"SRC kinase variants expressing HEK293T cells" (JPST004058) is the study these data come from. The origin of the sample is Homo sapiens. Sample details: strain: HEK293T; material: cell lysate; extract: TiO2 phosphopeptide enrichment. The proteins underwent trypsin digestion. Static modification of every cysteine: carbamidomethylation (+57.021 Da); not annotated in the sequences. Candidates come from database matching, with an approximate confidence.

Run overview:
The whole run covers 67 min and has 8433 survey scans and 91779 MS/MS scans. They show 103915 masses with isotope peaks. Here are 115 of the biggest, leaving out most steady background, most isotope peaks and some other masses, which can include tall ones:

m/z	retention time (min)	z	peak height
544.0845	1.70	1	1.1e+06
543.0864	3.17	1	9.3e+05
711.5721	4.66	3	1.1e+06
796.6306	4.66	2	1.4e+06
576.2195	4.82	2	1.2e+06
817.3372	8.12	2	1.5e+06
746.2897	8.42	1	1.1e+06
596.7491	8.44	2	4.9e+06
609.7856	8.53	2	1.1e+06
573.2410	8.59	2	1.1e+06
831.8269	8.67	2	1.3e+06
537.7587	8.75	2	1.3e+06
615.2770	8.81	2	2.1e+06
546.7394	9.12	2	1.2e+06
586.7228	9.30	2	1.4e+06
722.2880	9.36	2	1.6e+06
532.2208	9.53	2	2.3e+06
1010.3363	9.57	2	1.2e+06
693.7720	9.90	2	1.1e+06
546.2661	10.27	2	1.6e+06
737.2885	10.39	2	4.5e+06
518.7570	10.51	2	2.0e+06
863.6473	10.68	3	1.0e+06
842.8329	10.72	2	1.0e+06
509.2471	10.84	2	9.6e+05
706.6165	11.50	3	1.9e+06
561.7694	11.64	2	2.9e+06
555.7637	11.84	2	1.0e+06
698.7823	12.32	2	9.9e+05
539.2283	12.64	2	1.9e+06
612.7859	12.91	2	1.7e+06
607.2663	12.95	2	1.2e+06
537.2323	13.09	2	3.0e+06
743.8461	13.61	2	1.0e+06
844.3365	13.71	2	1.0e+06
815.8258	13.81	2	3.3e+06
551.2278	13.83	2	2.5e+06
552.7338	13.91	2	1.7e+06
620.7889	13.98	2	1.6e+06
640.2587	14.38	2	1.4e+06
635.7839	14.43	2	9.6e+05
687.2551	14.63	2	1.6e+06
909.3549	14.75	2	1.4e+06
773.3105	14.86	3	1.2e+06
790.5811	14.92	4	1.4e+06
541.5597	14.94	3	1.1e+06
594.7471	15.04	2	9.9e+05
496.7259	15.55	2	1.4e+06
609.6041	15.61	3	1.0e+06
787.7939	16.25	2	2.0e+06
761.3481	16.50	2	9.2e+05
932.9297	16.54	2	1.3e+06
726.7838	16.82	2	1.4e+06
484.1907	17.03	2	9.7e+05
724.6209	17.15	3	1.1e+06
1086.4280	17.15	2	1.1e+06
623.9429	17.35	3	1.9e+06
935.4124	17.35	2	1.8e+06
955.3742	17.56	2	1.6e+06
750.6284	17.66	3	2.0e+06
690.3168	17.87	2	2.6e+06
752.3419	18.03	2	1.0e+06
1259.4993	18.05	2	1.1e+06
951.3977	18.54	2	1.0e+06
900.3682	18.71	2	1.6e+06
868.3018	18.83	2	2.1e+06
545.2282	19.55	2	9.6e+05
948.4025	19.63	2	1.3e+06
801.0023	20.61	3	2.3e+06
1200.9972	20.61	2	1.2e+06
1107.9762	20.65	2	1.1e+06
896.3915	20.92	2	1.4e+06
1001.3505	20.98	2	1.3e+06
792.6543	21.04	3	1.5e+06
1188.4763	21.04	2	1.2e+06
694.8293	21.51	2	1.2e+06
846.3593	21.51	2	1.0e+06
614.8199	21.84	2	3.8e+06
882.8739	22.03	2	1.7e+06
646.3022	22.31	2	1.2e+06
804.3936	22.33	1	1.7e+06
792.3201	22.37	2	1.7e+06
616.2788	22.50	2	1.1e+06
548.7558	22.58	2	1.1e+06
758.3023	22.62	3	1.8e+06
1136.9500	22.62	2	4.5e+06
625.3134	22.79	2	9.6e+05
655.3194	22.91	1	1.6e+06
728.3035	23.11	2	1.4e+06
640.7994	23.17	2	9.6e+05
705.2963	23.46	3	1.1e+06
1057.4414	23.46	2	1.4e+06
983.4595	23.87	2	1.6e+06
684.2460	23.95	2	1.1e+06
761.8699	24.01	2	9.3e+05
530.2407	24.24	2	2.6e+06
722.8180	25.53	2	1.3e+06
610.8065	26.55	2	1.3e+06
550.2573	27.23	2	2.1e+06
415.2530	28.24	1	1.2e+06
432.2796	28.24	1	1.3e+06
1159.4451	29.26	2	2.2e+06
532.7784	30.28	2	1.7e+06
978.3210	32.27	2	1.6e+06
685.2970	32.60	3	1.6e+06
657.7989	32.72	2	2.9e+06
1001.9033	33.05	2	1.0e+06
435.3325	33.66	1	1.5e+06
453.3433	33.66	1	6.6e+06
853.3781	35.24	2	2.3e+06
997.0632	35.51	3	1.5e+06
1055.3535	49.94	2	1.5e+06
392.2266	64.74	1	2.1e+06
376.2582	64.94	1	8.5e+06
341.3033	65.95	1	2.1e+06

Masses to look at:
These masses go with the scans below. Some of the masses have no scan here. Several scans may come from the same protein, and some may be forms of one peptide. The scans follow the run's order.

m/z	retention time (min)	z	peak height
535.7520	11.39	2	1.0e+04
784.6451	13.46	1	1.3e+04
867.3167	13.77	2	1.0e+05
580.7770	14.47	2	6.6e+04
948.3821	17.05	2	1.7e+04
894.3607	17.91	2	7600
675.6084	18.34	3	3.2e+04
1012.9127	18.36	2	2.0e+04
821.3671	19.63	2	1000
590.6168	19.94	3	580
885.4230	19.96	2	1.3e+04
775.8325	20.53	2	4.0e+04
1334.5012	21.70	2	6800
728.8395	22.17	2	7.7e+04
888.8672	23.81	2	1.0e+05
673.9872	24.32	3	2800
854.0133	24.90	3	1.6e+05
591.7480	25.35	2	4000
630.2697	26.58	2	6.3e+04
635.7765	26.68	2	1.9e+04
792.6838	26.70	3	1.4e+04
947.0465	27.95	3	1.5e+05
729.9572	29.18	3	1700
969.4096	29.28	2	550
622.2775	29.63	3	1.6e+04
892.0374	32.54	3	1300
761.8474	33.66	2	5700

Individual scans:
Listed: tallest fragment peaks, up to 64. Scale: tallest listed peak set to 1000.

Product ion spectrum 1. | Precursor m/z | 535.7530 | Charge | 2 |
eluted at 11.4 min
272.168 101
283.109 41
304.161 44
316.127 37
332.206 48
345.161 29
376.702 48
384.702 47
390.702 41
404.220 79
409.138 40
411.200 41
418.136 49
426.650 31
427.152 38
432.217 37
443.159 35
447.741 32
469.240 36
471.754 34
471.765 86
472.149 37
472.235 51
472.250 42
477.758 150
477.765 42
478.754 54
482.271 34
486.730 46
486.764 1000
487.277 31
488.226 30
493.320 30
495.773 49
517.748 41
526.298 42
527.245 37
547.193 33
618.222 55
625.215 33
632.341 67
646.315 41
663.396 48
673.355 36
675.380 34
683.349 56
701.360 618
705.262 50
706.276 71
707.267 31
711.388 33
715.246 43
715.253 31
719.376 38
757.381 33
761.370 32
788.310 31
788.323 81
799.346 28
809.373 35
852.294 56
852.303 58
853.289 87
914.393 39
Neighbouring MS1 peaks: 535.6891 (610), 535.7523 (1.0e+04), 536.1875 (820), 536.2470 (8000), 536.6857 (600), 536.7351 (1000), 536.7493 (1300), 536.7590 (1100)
Interpreted peaks:
- 272.17: y2 +PR
- 914.39: y8
- 432.22: b4
- 632.34: b6 +LS
- 799.35: b7 +S(ph)
- 701.36: b7-H3PO4
- 404.22: a4
- 486.76: precursor-H3PO4++
- 527.25: precursor-NH3++
Match: RSTSLSS(ph)PR
How sure: strong, 90%
Competing matches: none close
Protein: E3 ubiquitin-protein ligase Topors (TOPORS, Q9NS56)

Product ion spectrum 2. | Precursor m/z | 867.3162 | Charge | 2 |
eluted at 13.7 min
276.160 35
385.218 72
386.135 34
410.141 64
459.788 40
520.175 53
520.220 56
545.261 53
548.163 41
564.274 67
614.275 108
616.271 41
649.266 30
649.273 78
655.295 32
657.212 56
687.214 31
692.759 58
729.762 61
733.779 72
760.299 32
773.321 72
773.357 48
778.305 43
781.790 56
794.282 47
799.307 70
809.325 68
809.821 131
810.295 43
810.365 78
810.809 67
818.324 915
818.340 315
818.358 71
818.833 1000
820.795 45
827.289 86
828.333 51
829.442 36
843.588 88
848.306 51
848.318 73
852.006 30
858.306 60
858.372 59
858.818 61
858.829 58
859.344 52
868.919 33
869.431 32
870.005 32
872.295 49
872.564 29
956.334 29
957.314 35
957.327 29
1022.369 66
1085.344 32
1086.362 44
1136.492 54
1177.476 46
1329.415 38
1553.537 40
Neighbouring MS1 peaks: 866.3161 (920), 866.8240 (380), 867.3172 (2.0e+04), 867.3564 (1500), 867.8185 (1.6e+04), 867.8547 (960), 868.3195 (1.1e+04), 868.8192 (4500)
Interpreted peaks:
- 276.16: y2 +EK
- 520.22: y4 +DE
- 649.27: y5 +E
- 778.31: y6 +E
- 1022.37: y8 +DE
- 385.22: b3 +DRI
- 827.29: b6 +CS(ph)D
- 956.33: b7 +E
- 1085.34: b8 +E
- 1329.42: b10 +ED
- 760.30: y6-H2O
- 614.28: b5-H3PO4
- 818.32: precursor-H3PO4++
- 858.31: precursor-H2O++
- 858.82: precursor-NH3++
- 818.83: precursor-H3PO4++ M+1
Match: DRICS(ph)DEEEDEEK
How sure: very strong, 99%
Competing matches: none close
Protein: Ubinuclein-1 (UBN1, Q9NPG3)

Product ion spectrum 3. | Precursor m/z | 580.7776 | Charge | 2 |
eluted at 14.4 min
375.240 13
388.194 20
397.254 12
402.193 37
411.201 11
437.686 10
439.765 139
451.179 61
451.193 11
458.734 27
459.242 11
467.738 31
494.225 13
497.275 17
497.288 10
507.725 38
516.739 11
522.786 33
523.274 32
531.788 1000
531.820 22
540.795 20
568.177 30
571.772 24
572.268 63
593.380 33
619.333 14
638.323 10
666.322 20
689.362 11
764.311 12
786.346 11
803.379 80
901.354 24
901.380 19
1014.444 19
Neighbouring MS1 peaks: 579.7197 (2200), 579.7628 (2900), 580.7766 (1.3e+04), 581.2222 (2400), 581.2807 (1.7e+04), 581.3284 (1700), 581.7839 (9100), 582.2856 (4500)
Interpreted peaks:
- 397.25: y3 +HIK
- 593.38: y5 +PV
- 375.24: y6++ +R
- 439.77: y7++ +E
- 497.28: y8++ +D
- 568.18: b4
- 764.31: b6 +PV
- 901.35: b7 +H
- 451.18: b7++
- 1014.44: b8 +I
- 507.73: b8++
- 666.32: b6-H3PO4
- 803.38: b7-H3PO4
- 402.19: b7-H3PO4++
- 458.73: b8-H3PO4++
- 531.79: precursor-H3PO4++
- 571.77: precursor-H2O++
- 572.27: precursor-NH3++
Match: S(ph)DERPVHIK
How sure: very strong, 99%
Competing matches: none close
Protein: E3 ubiquitin-protein ligase TRIM33 (TRIM33, Q9UPN9)

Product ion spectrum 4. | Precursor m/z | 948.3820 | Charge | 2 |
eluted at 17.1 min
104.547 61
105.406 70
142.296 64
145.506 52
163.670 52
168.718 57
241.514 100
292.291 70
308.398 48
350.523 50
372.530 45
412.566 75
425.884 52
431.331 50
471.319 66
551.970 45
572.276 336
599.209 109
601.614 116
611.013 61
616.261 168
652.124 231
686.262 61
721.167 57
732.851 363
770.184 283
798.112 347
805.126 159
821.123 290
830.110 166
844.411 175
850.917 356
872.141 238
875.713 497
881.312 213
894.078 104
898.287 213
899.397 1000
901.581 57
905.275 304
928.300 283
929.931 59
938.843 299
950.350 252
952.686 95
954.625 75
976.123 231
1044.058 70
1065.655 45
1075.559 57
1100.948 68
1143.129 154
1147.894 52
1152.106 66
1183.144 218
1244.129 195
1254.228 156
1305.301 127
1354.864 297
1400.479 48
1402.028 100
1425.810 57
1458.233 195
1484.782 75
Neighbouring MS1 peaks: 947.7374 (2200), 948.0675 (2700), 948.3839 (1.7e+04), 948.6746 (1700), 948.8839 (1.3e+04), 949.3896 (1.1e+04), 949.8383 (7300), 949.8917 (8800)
Interpreted peaks: no assignments
Match: unknown

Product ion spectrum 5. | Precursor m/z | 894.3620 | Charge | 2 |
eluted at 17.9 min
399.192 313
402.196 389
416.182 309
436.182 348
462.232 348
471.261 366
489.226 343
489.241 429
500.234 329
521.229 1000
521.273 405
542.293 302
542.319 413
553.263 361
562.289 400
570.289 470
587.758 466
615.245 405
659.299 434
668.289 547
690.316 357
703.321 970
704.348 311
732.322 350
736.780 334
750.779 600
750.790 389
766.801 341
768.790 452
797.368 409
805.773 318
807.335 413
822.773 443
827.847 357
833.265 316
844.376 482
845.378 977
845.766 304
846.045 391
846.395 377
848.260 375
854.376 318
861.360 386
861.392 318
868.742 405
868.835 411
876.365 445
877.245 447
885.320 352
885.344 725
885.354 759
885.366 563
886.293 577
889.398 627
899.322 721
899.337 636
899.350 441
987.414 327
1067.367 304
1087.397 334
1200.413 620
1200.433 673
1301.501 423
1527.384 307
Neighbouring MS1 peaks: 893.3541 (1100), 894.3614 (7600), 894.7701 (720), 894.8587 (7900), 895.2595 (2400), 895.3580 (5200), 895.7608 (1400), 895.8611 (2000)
Interpreted peaks:
- 521.23: y5
- 732.32: y7 +PN
- 899.32: y8 +S(ph)
- 1200.41: y11 +DGE
- 750.78: y14++ +NSV
- 402.20: b4
- 489.23: b5 +S
- 703.32: b7 +VD
- 987.41: y10-H3PO4
- 1067.37: y10-H2O
- 570.29: b6-H2O
- 885.35: precursor-H2O++
Match: SSINSVDGES(ph)PNGSSDR
How sure: very strong, 99%
Competing matches: none close
Protein: TBC1 domain family member 23 (TBC1D23, Q9NUY8)

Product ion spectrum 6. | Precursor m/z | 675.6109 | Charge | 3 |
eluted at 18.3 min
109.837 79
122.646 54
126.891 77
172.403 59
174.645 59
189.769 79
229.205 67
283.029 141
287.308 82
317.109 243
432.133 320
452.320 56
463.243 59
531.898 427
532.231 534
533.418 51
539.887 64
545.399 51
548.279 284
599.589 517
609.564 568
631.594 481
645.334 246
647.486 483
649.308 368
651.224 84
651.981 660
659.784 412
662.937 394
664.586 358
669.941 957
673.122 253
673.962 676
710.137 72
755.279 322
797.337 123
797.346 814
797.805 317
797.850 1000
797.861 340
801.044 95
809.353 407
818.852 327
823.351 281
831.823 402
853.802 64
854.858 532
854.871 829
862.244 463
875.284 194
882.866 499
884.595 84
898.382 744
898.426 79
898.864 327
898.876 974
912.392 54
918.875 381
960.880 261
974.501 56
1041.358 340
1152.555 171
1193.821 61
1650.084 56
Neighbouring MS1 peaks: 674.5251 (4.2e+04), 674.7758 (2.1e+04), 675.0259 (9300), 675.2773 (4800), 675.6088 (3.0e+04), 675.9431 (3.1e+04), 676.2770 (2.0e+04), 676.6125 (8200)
Interpreted peaks:
- 548.28: y4
- 645.33: y5 +P
- 1152.56: y10
- 797.35: y13++ +PTY(ph)
- 854.86: y14++ +D
- 898.38: y15++ +S
- 317.11: b3 +NDS
- 432.13: b4 +D
- 669.94: precursor-NH3+++
- 755.28: PTY(ph)GQQ internal
- 797.85: y13++ M+1
- 898.88: y15++ M+1
Match: NDSDPTY(ph)GQQGHPNTWK
How sure: strong, 90%
Competing matches: none close
Protein: Lipoma-preferred partner (LPP, Q93052)

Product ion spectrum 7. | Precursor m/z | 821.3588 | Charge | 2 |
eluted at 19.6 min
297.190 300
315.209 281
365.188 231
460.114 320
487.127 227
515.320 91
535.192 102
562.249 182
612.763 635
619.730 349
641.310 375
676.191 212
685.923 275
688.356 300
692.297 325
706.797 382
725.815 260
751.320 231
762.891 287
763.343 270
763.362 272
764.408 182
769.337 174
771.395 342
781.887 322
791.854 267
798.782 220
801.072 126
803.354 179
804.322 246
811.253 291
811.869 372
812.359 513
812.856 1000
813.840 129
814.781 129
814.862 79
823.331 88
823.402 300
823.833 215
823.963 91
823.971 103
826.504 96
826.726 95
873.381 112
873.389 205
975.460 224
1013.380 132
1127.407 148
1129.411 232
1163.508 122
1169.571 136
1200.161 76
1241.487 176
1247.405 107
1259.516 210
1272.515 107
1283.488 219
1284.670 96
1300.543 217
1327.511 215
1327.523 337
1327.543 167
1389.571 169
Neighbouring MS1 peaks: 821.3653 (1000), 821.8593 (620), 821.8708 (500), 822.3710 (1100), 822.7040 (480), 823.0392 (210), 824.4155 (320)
Interpreted peaks:
- 515.32: y5
- 873.38: y7 +Y(ph)D
- 1259.52: y11
- 1127.41: b9
- 1327.52: b11 +LS
- 812.36: precursor-H2O++
- 812.86: precursor-NH3++
Match: RPEPSSDY(ph)DLSPAK
How sure: strong, 90%
Competing matches: none close
Protein: BCL-6 corepressor (BCOR, Q6W2J9)

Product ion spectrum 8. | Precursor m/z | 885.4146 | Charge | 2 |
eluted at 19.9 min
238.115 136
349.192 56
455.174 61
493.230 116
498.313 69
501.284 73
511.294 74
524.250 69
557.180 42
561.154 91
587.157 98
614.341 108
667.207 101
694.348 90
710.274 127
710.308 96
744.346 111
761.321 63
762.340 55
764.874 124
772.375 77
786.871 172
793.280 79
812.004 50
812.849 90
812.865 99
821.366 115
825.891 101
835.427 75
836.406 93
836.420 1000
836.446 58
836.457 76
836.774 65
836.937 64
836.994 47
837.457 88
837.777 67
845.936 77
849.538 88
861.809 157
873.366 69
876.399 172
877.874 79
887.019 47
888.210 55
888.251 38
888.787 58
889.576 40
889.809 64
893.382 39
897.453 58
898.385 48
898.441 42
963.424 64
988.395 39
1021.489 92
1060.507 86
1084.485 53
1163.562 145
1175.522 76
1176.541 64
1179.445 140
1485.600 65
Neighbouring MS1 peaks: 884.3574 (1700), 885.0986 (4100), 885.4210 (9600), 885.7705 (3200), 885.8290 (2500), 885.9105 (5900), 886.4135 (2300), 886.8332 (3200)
Interpreted peaks:
- 710.31: y6
- 873.37: y7 +Y
- 988.40: y8 +D
- 1485.60: y13
- 821.37: y14++ +R
- 511.29: b4
- 1060.51: b9
- 1175.52: b10 +D
- 772.38: y14-H3PO4++
- 812.85: y14-NH3++
- 836.42: precursor-H3PO4++
- 876.40: precursor-H2O++
Match: KRPEPSSDYDLS(ph)PAK
How sure: strong, 95%
Competing matches: none close
Protein: BCL-6 corepressor (BCOR, Q6W2J9)

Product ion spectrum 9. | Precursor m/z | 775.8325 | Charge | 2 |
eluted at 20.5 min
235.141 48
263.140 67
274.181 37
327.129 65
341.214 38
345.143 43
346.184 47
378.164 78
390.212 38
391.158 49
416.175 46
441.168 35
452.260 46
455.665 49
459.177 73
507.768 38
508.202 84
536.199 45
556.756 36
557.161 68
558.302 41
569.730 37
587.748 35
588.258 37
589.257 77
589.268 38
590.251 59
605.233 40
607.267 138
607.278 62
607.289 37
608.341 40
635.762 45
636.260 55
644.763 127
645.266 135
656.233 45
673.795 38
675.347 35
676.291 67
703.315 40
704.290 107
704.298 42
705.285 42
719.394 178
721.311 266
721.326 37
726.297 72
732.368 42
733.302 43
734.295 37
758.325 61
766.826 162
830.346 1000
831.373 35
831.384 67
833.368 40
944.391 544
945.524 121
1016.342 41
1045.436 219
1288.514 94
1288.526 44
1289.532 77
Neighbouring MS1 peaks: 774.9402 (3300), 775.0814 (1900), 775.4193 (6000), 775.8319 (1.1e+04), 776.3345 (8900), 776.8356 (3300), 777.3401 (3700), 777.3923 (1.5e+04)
Interpreted peaks:
- 733.30: y5
- 830.35: y6 +P
- 944.39: y7 +N
- 1045.44: y8 +T
- 1288.53: y10 +DQ
- 644.76: y10++
- 726.30: y11++ +Y
- 263.14: b2 +VY
- 378.16: b3 +D
- 607.27: b5 +QT
- 721.31: b6 +N
- 635.76: y10-H2O++
- 636.26: y10-NH3++
- 589.26: b5-H2O
- 590.25: b5-NH3
- 703.32: b6-H2O
- 704.29: b6-NH3
- 235.14: a2
- 766.83: precursor-H2O++
- 327.13: DQT-H2O internal
- 345.14: DQT internal
- 508.20: YDQT internal
- 656.23: PY(ph)TDV internal
- 645.27: y10++ M+1
Match: VYDQTNPY(ph)TDVR
How sure: strong, 95%
Competing matches: none close
Protein: Ubiquitin carboxyl-terminal hydrolase 24 (USP24, Q9UPU5)

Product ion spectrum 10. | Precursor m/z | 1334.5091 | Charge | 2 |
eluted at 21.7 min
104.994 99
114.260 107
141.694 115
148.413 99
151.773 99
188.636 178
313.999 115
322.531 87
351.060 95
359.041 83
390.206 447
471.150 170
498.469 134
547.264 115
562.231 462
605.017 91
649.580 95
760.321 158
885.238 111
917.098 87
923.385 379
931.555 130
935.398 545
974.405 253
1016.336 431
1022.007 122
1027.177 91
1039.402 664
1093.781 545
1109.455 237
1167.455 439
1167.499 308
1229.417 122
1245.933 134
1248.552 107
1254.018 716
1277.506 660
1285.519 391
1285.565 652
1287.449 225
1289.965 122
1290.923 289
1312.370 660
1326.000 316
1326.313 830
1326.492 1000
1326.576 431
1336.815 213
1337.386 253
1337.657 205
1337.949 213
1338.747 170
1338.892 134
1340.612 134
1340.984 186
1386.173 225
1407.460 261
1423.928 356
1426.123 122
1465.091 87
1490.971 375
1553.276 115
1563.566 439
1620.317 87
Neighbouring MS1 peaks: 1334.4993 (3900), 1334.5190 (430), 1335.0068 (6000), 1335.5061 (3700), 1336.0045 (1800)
Interpreted peaks:
- 390.21: y3 +SQR
- 923.39: y8
- 1167.46: y10 +ED
- 562.23: b5
- 974.41: b10-NH3
- 1285.52: precursor-H3PO4++
- 1326.00: precursor-NH3++
Match: LSSNCSGVEGDVT(ph)DEDEGAEM(ox)SQR
How sure: weak, 40%
Competing matches: LSSNCS(ph)GVEGDVTDEDEGAEM(ox)SQR (very weak, 15%)
The peaks do not settle the modification site.
Protein: Inactive phospholipase C-like protein 2 (PLCL2, Q9UPR0), if the peptide is right

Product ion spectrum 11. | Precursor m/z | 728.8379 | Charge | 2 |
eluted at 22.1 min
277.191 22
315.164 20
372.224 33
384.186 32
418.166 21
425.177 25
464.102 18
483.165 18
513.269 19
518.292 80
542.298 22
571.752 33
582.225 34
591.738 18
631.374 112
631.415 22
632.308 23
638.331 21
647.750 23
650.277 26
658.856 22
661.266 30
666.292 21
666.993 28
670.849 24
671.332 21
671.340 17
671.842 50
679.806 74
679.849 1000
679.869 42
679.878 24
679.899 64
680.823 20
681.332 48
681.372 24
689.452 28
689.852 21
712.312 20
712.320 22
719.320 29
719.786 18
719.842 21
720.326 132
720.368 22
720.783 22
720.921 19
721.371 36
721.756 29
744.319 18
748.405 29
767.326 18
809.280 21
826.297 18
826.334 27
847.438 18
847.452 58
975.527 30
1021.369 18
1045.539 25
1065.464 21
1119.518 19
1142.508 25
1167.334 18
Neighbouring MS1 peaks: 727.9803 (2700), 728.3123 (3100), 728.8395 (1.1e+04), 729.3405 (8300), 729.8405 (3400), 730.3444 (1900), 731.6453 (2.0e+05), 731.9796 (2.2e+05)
Interpreted peaks:
- 518.29: y4
- 631.37: y5 +I
- 847.45: y7 +TD
- 1142.51: y9 +S(ph)Q
- 571.75: y9++
- 315.16: b3 +KGE
- 826.30: b7
- 372.22: y3-NH3
- 384.19: b4-H3PO4
- 809.28: b7-NH3
- 679.85: precursor-H3PO4++
- 719.84: precursor-H2O++
- 720.33: precursor-NH3++
Match: KGES(ph)QTDIEITR
How sure: strong, 90%
Competing matches: none close
Protein: T-complex protein 1 subunit gamma (CCT3, P49368)

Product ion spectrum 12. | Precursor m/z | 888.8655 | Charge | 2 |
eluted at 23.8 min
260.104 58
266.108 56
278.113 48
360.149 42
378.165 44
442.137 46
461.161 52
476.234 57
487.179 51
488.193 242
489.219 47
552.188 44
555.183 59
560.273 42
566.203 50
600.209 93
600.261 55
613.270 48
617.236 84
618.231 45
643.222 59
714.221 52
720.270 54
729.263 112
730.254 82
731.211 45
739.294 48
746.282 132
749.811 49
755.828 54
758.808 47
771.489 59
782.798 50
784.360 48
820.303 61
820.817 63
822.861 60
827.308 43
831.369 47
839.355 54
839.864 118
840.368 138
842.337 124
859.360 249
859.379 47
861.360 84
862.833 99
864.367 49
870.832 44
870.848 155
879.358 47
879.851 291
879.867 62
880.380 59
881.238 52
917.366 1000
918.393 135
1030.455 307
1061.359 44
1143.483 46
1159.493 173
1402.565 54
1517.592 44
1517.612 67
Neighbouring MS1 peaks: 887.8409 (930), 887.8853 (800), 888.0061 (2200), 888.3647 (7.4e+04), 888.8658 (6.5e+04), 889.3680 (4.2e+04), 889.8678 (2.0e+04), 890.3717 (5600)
Interpreted peaks:
- 489.22: b3 +(ac)-M(ox)WI
- 917.37: b8
- 842.34: b7-H2O
- 879.85: precursor-H2O++
Match: (ac)-M(ox)WICPGGGGGGGGGGGGGDR
How sure: weak, 60%
Competing matches: none close
Protein: Notch homolog 2 N-terminal-like protein C (NOTCH2NLC, P0DPK4), if the peptide is right

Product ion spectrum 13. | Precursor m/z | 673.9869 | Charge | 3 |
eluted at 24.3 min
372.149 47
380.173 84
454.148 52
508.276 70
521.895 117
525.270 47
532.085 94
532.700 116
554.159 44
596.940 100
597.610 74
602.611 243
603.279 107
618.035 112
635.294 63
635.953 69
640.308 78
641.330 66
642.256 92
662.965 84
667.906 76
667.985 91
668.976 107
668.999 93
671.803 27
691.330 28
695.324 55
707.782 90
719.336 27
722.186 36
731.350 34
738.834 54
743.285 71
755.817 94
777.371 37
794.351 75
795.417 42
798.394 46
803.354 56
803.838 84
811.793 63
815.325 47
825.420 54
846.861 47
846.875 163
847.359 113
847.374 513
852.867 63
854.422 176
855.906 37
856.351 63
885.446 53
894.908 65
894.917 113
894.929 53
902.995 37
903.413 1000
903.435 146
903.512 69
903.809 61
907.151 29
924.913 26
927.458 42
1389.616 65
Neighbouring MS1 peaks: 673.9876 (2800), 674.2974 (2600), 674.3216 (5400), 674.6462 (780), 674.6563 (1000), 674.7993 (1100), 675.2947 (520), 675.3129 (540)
Interpreted peaks:
- 1389.62: y13
- 695.32: y13++
- 738.83: y14++ +S
- 803.35: y15++ +E
- 846.88: y16++ +S
- 903.41: y17++ +L
- 602.61: y17+++
- 640.31: y18+++ +L
- 794.35: y15-H2O++
- 854.42: y17-H3PO4++
- 894.91: y17-NH3++
- 641.33: precursor-H3PO4+++
- 667.99: precursor-H2O+++
Match: TLLSESSSQSSKS(ph)PSLSSK
How sure: weak, 45%
Competing matches: TLLSESSSQSSKSPS(ph)LSSK (very weak, 10%); TLLSESSSQSSKSPSLS(ph)SK (very weak, 10%); TLLSESSSQSSKSPSLSS(ph)K (very weak, 10%)
The peaks do not settle the modification site.
Protein: Ubiquitin carboxyl-terminal hydrolase 24 (USP24, Q9UPU5), if the peptide is right

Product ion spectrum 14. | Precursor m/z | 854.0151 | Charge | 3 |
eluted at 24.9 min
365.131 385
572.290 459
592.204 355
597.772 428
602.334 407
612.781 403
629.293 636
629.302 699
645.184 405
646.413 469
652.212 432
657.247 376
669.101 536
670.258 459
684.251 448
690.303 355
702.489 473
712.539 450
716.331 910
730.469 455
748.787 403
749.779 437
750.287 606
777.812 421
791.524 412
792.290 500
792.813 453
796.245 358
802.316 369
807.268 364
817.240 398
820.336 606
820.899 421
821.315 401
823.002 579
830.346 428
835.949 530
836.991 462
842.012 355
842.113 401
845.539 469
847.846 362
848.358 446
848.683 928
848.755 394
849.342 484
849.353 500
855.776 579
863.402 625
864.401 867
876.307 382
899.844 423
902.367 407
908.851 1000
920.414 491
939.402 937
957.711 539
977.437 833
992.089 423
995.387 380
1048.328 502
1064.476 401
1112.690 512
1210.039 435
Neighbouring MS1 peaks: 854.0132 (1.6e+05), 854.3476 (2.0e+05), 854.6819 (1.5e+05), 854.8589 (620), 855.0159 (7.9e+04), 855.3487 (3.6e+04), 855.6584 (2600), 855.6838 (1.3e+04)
Interpreted peaks:
- 629.30: y6
- 716.33: y7 +S
- 863.40: y8 +F
- 920.41: y9 +G
- 977.44: y10 +G
- 1064.48: y11 +S
- 939.40: b9
- 684.25: b12++ +Y(ph)GQ
- 748.79: b13++ +E
- 792.29: b14++ +S
- 802.32: y15-H2O++
Match: QDHPSSMGVY(ph)GQESGGFSGPGENR
How sure: moderate, 80%
Competing matches: none close
Protein: RNA-binding protein EWS (EWSR1, Q01844), if the peptide is right

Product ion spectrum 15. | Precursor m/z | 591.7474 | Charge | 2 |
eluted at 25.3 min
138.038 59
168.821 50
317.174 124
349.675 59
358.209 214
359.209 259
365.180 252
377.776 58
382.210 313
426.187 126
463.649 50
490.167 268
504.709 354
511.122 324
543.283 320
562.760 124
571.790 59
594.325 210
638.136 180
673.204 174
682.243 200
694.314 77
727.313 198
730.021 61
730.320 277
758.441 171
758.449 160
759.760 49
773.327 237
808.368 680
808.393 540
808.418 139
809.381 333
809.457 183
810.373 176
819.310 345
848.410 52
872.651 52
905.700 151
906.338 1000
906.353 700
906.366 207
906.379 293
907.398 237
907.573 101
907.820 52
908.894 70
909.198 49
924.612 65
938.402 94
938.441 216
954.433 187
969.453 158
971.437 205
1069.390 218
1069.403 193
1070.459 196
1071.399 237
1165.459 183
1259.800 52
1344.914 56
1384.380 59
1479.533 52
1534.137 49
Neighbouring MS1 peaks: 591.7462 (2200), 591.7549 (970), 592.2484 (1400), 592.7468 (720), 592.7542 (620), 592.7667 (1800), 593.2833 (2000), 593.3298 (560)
Interpreted peaks:
- 358.21: y3 +PNK
- 819.31: y6 +YMS(ph)
- 906.34: y7 +S
- 1069.40: y8 +Y
- 808.37: y7-H3PO4
- 971.44: y8-H3PO4
- 727.31: b6-H3PO4
- 938.40: b8-H3PO4
Match: IYSYMS(ph)PNK
How sure: strong, 95%
Competing matches: none close
Protein: N-lysine methyltransferase KMT5A (KMT5A, Q9NQR1)

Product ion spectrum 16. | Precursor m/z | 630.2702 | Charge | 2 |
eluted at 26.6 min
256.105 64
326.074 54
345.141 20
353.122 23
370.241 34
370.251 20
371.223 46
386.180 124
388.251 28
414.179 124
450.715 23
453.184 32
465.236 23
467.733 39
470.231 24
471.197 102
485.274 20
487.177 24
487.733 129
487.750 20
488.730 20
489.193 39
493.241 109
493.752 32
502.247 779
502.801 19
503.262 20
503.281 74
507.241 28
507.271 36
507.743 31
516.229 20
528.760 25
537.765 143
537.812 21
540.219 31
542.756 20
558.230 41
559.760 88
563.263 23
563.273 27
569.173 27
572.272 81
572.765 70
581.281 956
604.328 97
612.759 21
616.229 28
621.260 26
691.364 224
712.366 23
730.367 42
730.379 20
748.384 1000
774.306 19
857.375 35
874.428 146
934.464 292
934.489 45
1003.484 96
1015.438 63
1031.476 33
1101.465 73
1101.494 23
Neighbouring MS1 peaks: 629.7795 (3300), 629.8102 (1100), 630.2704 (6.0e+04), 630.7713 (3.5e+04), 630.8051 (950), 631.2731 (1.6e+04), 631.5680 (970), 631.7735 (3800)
Interpreted peaks:
- 388.25: y3 +QLK
- 503.28: y4 +D
- 604.33: y5 +T
- 691.36: y6 +S
- 748.38: y7 +G
- 934.46: y8 +W
- 467.73: y8++
- 1101.47: y9 +S(ph)
- 326.07: b3 +SAS(ph)
- 569.17: b5 +WG
- 370.24: y3-H2O
- 371.22: y3-NH3
- 485.27: y4-H2O
- 730.37: y7-H2O
- 1003.48: y9-H3PO4
- 502.25: y9-H3PO4++
- 537.77: y10-H3PO4++
- 414.18: b4-H3PO4
- 471.20: b5-H3PO4
- 558.23: b6-H3PO4
- 774.31: b8-H3PO4
- 1015.44: b10-H3PO4
- 581.28: precursor-H3PO4++
- 621.26: precursor-H2O++
- 345.14: TDQ internal
Match: SAS(ph)WGSTDQLK
How sure: very strong, 99%
Competing matches: none close
Protein: Protein FAM117B (FAM117B, Q6P1L5)

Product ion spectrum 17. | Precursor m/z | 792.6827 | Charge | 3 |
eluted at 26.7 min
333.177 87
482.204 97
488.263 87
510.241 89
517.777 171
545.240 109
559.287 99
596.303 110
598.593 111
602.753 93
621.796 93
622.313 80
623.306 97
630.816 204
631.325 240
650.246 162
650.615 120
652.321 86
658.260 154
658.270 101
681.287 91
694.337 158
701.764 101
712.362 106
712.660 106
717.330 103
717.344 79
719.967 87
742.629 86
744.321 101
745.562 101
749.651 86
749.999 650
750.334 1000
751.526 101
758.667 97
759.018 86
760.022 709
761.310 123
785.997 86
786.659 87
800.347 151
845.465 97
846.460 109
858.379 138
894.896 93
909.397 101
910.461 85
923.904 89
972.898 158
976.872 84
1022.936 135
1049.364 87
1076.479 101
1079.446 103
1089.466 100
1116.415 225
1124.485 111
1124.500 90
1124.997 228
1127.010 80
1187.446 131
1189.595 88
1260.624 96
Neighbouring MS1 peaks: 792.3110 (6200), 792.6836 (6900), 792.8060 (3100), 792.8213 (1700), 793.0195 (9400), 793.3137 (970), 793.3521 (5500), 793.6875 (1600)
Interpreted peaks:
- 333.18: y3 +EGK
- 1116.42: y10
- 1187.45: y11 +A
- 658.26: y12++ +Q
- 701.76: y13++ +S
- 1124.49: y21++
- 750.00: y21+++
- 845.47: b9
- 1189.60: b12 +ESQ
- 1260.62: b13 +A
- 630.82: b13++
- 800.35: b16++ +GS(ph)D
- 1089.47: y11-H3PO4
- 545.24: y11-H3PO4++
- 622.31: b13-NH3++
- 760.02: precursor-H3PO4+++
- 750.33: y21+++ M+1
- 1125.00: y21++ M+1
Match: GAPGLAHLQESQAGS(ph)DTDVEEGK
How sure: weak, 50%
Competing matches: GAPGLAHLQESQAGSDT(ph)DVEEGK (very weak, 35%)
The peaks do not settle the modification site.
Protein: Mediator of DNA damage checkpoint protein 1 (MDC1, Q14676)

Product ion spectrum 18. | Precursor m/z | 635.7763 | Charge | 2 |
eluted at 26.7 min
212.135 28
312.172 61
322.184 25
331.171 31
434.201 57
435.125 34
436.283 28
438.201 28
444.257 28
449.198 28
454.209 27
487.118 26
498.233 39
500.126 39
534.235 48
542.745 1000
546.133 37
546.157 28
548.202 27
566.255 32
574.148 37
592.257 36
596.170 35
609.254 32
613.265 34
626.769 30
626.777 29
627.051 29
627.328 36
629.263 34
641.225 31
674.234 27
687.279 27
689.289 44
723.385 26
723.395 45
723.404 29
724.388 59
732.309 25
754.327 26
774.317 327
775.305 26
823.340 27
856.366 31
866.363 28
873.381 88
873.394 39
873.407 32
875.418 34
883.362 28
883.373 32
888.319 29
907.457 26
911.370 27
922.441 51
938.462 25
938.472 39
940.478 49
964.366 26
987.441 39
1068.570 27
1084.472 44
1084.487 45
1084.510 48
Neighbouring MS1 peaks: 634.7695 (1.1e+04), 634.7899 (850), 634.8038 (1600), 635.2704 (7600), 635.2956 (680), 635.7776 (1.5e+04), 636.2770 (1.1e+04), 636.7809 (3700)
Interpreted peaks: no assignments
Match: none found

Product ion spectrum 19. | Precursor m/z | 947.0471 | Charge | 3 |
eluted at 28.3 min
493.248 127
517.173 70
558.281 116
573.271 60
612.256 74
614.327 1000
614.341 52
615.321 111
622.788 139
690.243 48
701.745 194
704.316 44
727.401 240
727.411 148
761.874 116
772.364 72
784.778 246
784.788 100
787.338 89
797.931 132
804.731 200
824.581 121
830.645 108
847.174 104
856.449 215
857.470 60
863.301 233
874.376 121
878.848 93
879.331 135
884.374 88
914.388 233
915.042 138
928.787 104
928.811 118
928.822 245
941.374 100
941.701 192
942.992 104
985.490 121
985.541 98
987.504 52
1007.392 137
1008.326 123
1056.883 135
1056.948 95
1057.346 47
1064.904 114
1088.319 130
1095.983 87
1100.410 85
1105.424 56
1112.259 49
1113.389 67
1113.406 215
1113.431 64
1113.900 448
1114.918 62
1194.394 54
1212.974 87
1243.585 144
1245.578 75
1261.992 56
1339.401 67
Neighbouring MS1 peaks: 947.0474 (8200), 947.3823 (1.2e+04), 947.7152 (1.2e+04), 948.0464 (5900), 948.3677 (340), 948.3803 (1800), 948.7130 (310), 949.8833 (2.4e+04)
Interpreted peaks:
- 614.33: y5
- 727.41: y6 +L
- 856.45: y7 +E
- 985.49: y8 +E
- 493.25: y8++
- 1243.59: y10 +EE
- 863.30: b14++
- 1113.41: b18++
- 914.39: precursor-H3PO4+++
- 941.37: precursor-NH3+++
- 941.70: precursor-NH3+++ M+1
- 1113.90: b18++ M+1
Match: S(ph)QTTTERDS(ph)DTDVEEEELPVENR
How sure: very weak, 20%
Competing matches: S(ph)QTTTERDSDT(ph)DVEEEELPVENR (very weak, 10%); SQTT(ph)TERDS(ph)DTDVEEEELPVENR (very weak, 10%); S(ph)QTT(ph)TERDSDTDVEEEELPVENR (very weak, 5%)
The peaks do not settle the modification site.
Protein: Mediator of DNA damage checkpoint protein 1 (MDC1, Q14676), if the peptide is right

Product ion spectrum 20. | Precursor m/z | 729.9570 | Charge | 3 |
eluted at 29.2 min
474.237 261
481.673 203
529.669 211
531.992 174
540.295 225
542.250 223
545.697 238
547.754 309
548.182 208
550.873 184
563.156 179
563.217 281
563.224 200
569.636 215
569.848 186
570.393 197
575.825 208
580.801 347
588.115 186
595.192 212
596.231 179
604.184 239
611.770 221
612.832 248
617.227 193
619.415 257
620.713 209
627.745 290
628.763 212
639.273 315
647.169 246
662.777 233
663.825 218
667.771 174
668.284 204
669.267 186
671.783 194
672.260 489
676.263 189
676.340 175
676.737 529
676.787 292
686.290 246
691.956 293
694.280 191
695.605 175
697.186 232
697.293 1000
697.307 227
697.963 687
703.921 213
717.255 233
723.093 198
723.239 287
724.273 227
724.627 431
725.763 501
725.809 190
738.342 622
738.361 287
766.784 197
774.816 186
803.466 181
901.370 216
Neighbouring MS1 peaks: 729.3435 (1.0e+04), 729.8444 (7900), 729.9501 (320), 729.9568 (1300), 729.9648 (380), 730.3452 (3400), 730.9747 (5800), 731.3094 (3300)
Interpreted peaks:
- 639.27: y5
- 738.34: y6 +V
- 547.75: y9++ +EQV
- 774.82: y13++
- 725.76: b12++
- 474.24: y8-H2O++
- 694.28: y11-NH3++
- 697.31: y12-H3PO4++
- 563.22: b10-H3PO4++
- 676.79: b12-H3PO4++
- 717.26: b12-NH3++
- 766.78: b13-NH3++
- 697.29: precursor-H3PO4+++
- 724.27: precursor-NH3+++
Match: QTRS(ph)SGSET(ph)EQVVDFSDR
How sure: very weak, 15%
Competing matches: QTRSS(ph)GSET(ph)EQVVDFSDR (very weak, 15%); QTRSSGS(ph)ET(ph)EQVVDFSDR (very weak, 15%); QTRSS(ph)GS(ph)ETEQVVDFSDR (very weak, 10%)
The peaks do not settle the modification site.
Protein: Histone acetyltransferase KAT7 (KAT7, O95251), if the peptide is right

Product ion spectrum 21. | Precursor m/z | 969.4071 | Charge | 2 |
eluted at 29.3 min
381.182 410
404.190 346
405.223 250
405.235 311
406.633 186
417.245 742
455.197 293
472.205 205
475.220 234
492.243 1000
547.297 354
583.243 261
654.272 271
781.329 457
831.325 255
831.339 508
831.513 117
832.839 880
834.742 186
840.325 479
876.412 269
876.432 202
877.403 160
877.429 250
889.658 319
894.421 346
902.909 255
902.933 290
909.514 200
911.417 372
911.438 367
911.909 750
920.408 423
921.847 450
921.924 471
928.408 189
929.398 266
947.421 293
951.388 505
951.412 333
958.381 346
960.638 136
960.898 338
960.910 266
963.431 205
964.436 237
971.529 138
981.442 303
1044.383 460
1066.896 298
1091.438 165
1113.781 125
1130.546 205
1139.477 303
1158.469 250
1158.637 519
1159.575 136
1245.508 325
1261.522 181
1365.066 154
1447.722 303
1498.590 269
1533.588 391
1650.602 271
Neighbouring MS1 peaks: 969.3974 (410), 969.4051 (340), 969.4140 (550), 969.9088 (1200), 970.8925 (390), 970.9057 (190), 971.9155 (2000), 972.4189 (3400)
Interpreted peaks:
- 417.25: y3 +ELR
- 1044.38: y8
- 1533.59: y13
- 831.33: y14++ +Q
- 492.24: b4
- 781.33: b7 +SDS
- 894.42: b8 +I
- 981.44: b9 +S
- 1650.60: b14
- 475.22: b4-NH3
- 876.41: b8-H2O
- 877.40: b8-NH3
- 963.43: b9-H2O
- 964.44: b9-NH3
- 920.41: precursor-H3PO4++
- 960.90: precursor-NH3++
Match: YIQSSDSISS(ph)DEEELR
How sure: strong, 90%
Competing matches: YIQSSDSIS(ph)SDEEELR (very weak, 10%)
The peaks do not settle the modification site.
Protein: RUN domain-containing protein 3B (RUNDC3B, Q96NL0)

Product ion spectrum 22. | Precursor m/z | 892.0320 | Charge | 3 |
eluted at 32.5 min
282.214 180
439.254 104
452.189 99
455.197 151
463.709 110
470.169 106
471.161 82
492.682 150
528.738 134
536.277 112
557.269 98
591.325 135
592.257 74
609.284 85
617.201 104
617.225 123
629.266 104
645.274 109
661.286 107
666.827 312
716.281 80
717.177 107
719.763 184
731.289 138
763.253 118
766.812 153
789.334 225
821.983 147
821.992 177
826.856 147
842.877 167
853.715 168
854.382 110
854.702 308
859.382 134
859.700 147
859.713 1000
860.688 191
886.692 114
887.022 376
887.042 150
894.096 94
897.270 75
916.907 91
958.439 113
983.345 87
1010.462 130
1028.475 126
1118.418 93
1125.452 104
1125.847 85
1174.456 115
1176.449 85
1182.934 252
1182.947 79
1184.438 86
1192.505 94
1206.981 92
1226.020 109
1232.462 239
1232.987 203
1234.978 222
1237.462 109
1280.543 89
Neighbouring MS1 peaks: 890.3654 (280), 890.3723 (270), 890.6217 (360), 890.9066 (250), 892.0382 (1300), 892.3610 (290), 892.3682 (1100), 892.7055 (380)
Interpreted peaks:
- 592.26: y5
- 983.35: y8 +HSS(ph)
- 766.81: y12++
- 1118.42: y18++
- 1182.95: y19++ +E
- 1232.46: y20++ +V
- 821.99: y20+++
- 439.25: b4
- 958.44: b16++
- 1206.98: b20++
- 661.29: y6-H3PO4
- 1192.51: y10-NH3
- 536.28: b5-H2O
- 1125.45: b10-NH3
- 282.21: a3
- 859.38: precursor-H3PO4+++
Match: PLVEDNEEESCYILHSS(ph)SNEDK
How sure: weak, 40%
Competing matches: PLVEDNEEESCY(ph)ILHSSSNEDK (very weak, 25%); PLVEDNEEESCYILHS(ph)SSNEDK (very weak, 20%)
The peaks do not settle the modification site.
Protein: InaD-like protein (PATJ, Q8NI35)

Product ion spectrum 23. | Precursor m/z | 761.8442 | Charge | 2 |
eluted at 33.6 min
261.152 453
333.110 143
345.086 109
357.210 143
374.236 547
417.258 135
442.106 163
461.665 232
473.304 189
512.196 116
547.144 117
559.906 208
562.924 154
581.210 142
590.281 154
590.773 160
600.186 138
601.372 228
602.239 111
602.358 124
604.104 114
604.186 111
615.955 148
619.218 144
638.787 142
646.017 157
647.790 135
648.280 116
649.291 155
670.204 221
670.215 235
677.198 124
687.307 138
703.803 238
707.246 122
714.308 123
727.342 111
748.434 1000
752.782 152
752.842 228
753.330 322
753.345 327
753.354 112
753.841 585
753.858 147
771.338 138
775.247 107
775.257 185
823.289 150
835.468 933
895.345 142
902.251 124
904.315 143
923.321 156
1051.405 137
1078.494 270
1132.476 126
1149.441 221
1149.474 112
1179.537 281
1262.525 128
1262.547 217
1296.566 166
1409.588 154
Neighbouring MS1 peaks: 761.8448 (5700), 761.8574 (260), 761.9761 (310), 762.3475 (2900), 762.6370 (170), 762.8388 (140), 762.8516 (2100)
Interpreted peaks:
- 261.15: y2 +NK
- 374.24: y3 +I
- 473.30: y4 +V
- 601.37: y5 +Q
- 748.43: y6 +F
- 835.47: y7 +S
- 1078.49: y8 +Y(ph)
- 1179.54: y9 +T
- 590.28: y9++
- 647.79: y10++ +D
- 1409.59: y11 +D
- 775.26: b6
- 1149.44: b9 +FQV
- 1262.53: b10 +I
- 357.21: y3-NH3
- 638.79: y10-H2O++
- 670.22: b5-H2O
- 904.32: b7-H2O
- 752.84: precursor-H2O++
- 753.33: precursor-NH3++
- 345.09: TY(ph) internal
- 547.14: DTY(ph)S internal
- 753.35: precursor-H2O++ M+1
- 753.84: precursor-H2O++ M+2
Match: LDDTY(ph)SFQVINK
How sure: very strong, 99%
Competing matches: none close
Protein: HEAT repeat-containing protein 1 (HEATR1, Q9H583)

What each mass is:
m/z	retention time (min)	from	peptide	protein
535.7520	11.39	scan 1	RSTSLSS(ph)PR	TOPORS
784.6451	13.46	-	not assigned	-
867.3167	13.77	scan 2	DRICS(ph)DEEEDEEK	UBN1
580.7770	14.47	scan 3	S(ph)DERPVHIK	TRIM33
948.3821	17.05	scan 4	not assigned	-
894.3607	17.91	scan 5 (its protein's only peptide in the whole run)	SSINSVDGES(ph)PNGSSDR	TBC1D23 (rests on one peptide)
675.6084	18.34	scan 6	NDSDPTY(ph)GQQGHPNTWK	LPP
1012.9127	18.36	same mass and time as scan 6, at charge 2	NDSDPTY(ph)GQQGHPNTWK	LPP
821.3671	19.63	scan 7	RPEPSSDY(ph)DLSPAK	BCOR
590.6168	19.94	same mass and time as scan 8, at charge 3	KRPEPSSDYDLS(ph)PAK	BCOR
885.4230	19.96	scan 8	KRPEPSSDYDLS(ph)PAK	BCOR
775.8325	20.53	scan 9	VYDQTNPY(ph)TDVR	USP24
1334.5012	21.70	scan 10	LSSNCSGVEGDVT(ph)DEDEGAEM(ox)SQR (only a guess)	PLCL2, if the peptide is right
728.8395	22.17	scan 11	KGES(ph)QTDIEITR	CCT3
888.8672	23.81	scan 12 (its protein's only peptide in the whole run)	(ac)-M(ox)WICPGGGGGGGGGGGGGDR (uncertain)	NOTCH2NLC, if the peptide is right (rests on one peptide)
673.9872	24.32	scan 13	TLLSESSSQSSKS(ph)PSLSSK (only a guess)	USP24, if the peptide is right
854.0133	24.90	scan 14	QDHPSSMGVY(ph)GQESGGFSGPGENR (uncertain)	EWSR1, if the peptide is right
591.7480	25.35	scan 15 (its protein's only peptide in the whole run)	IYSYMS(ph)PNK	KMT5A (rests on one peptide)
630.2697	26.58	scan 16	SAS(ph)WGSTDQLK	FAM117B
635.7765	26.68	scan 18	not assigned	-
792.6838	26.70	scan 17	GAPGLAHLQESQAGS(ph)DTDVEEGK (site uncertain)	MDC1
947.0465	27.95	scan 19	S(ph)QTTTERDS(ph)DTDVEEEELPVENR (only a guess)	MDC1, if the peptide is right
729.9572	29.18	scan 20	QTRS(ph)SGSET(ph)EQVVDFSDR (only a guess)	KAT7, if the peptide is right
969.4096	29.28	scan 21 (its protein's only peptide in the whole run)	YIQSSDSISS(ph)DEEELR (site uncertain)	RUNDC3B (rests on one peptide)
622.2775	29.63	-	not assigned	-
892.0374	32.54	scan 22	PLVEDNEEESCYILHSS(ph)SNEDK (site uncertain)	PATJ
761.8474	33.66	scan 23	LDDTY(ph)SFQVINK	HEATR1

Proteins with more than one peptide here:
- Scans 7 and 8: 2 peptides of BCL-6 corepressor (BCOR, Q6W2J9). These scans cover residues 1399-1413 of its 1755 residues.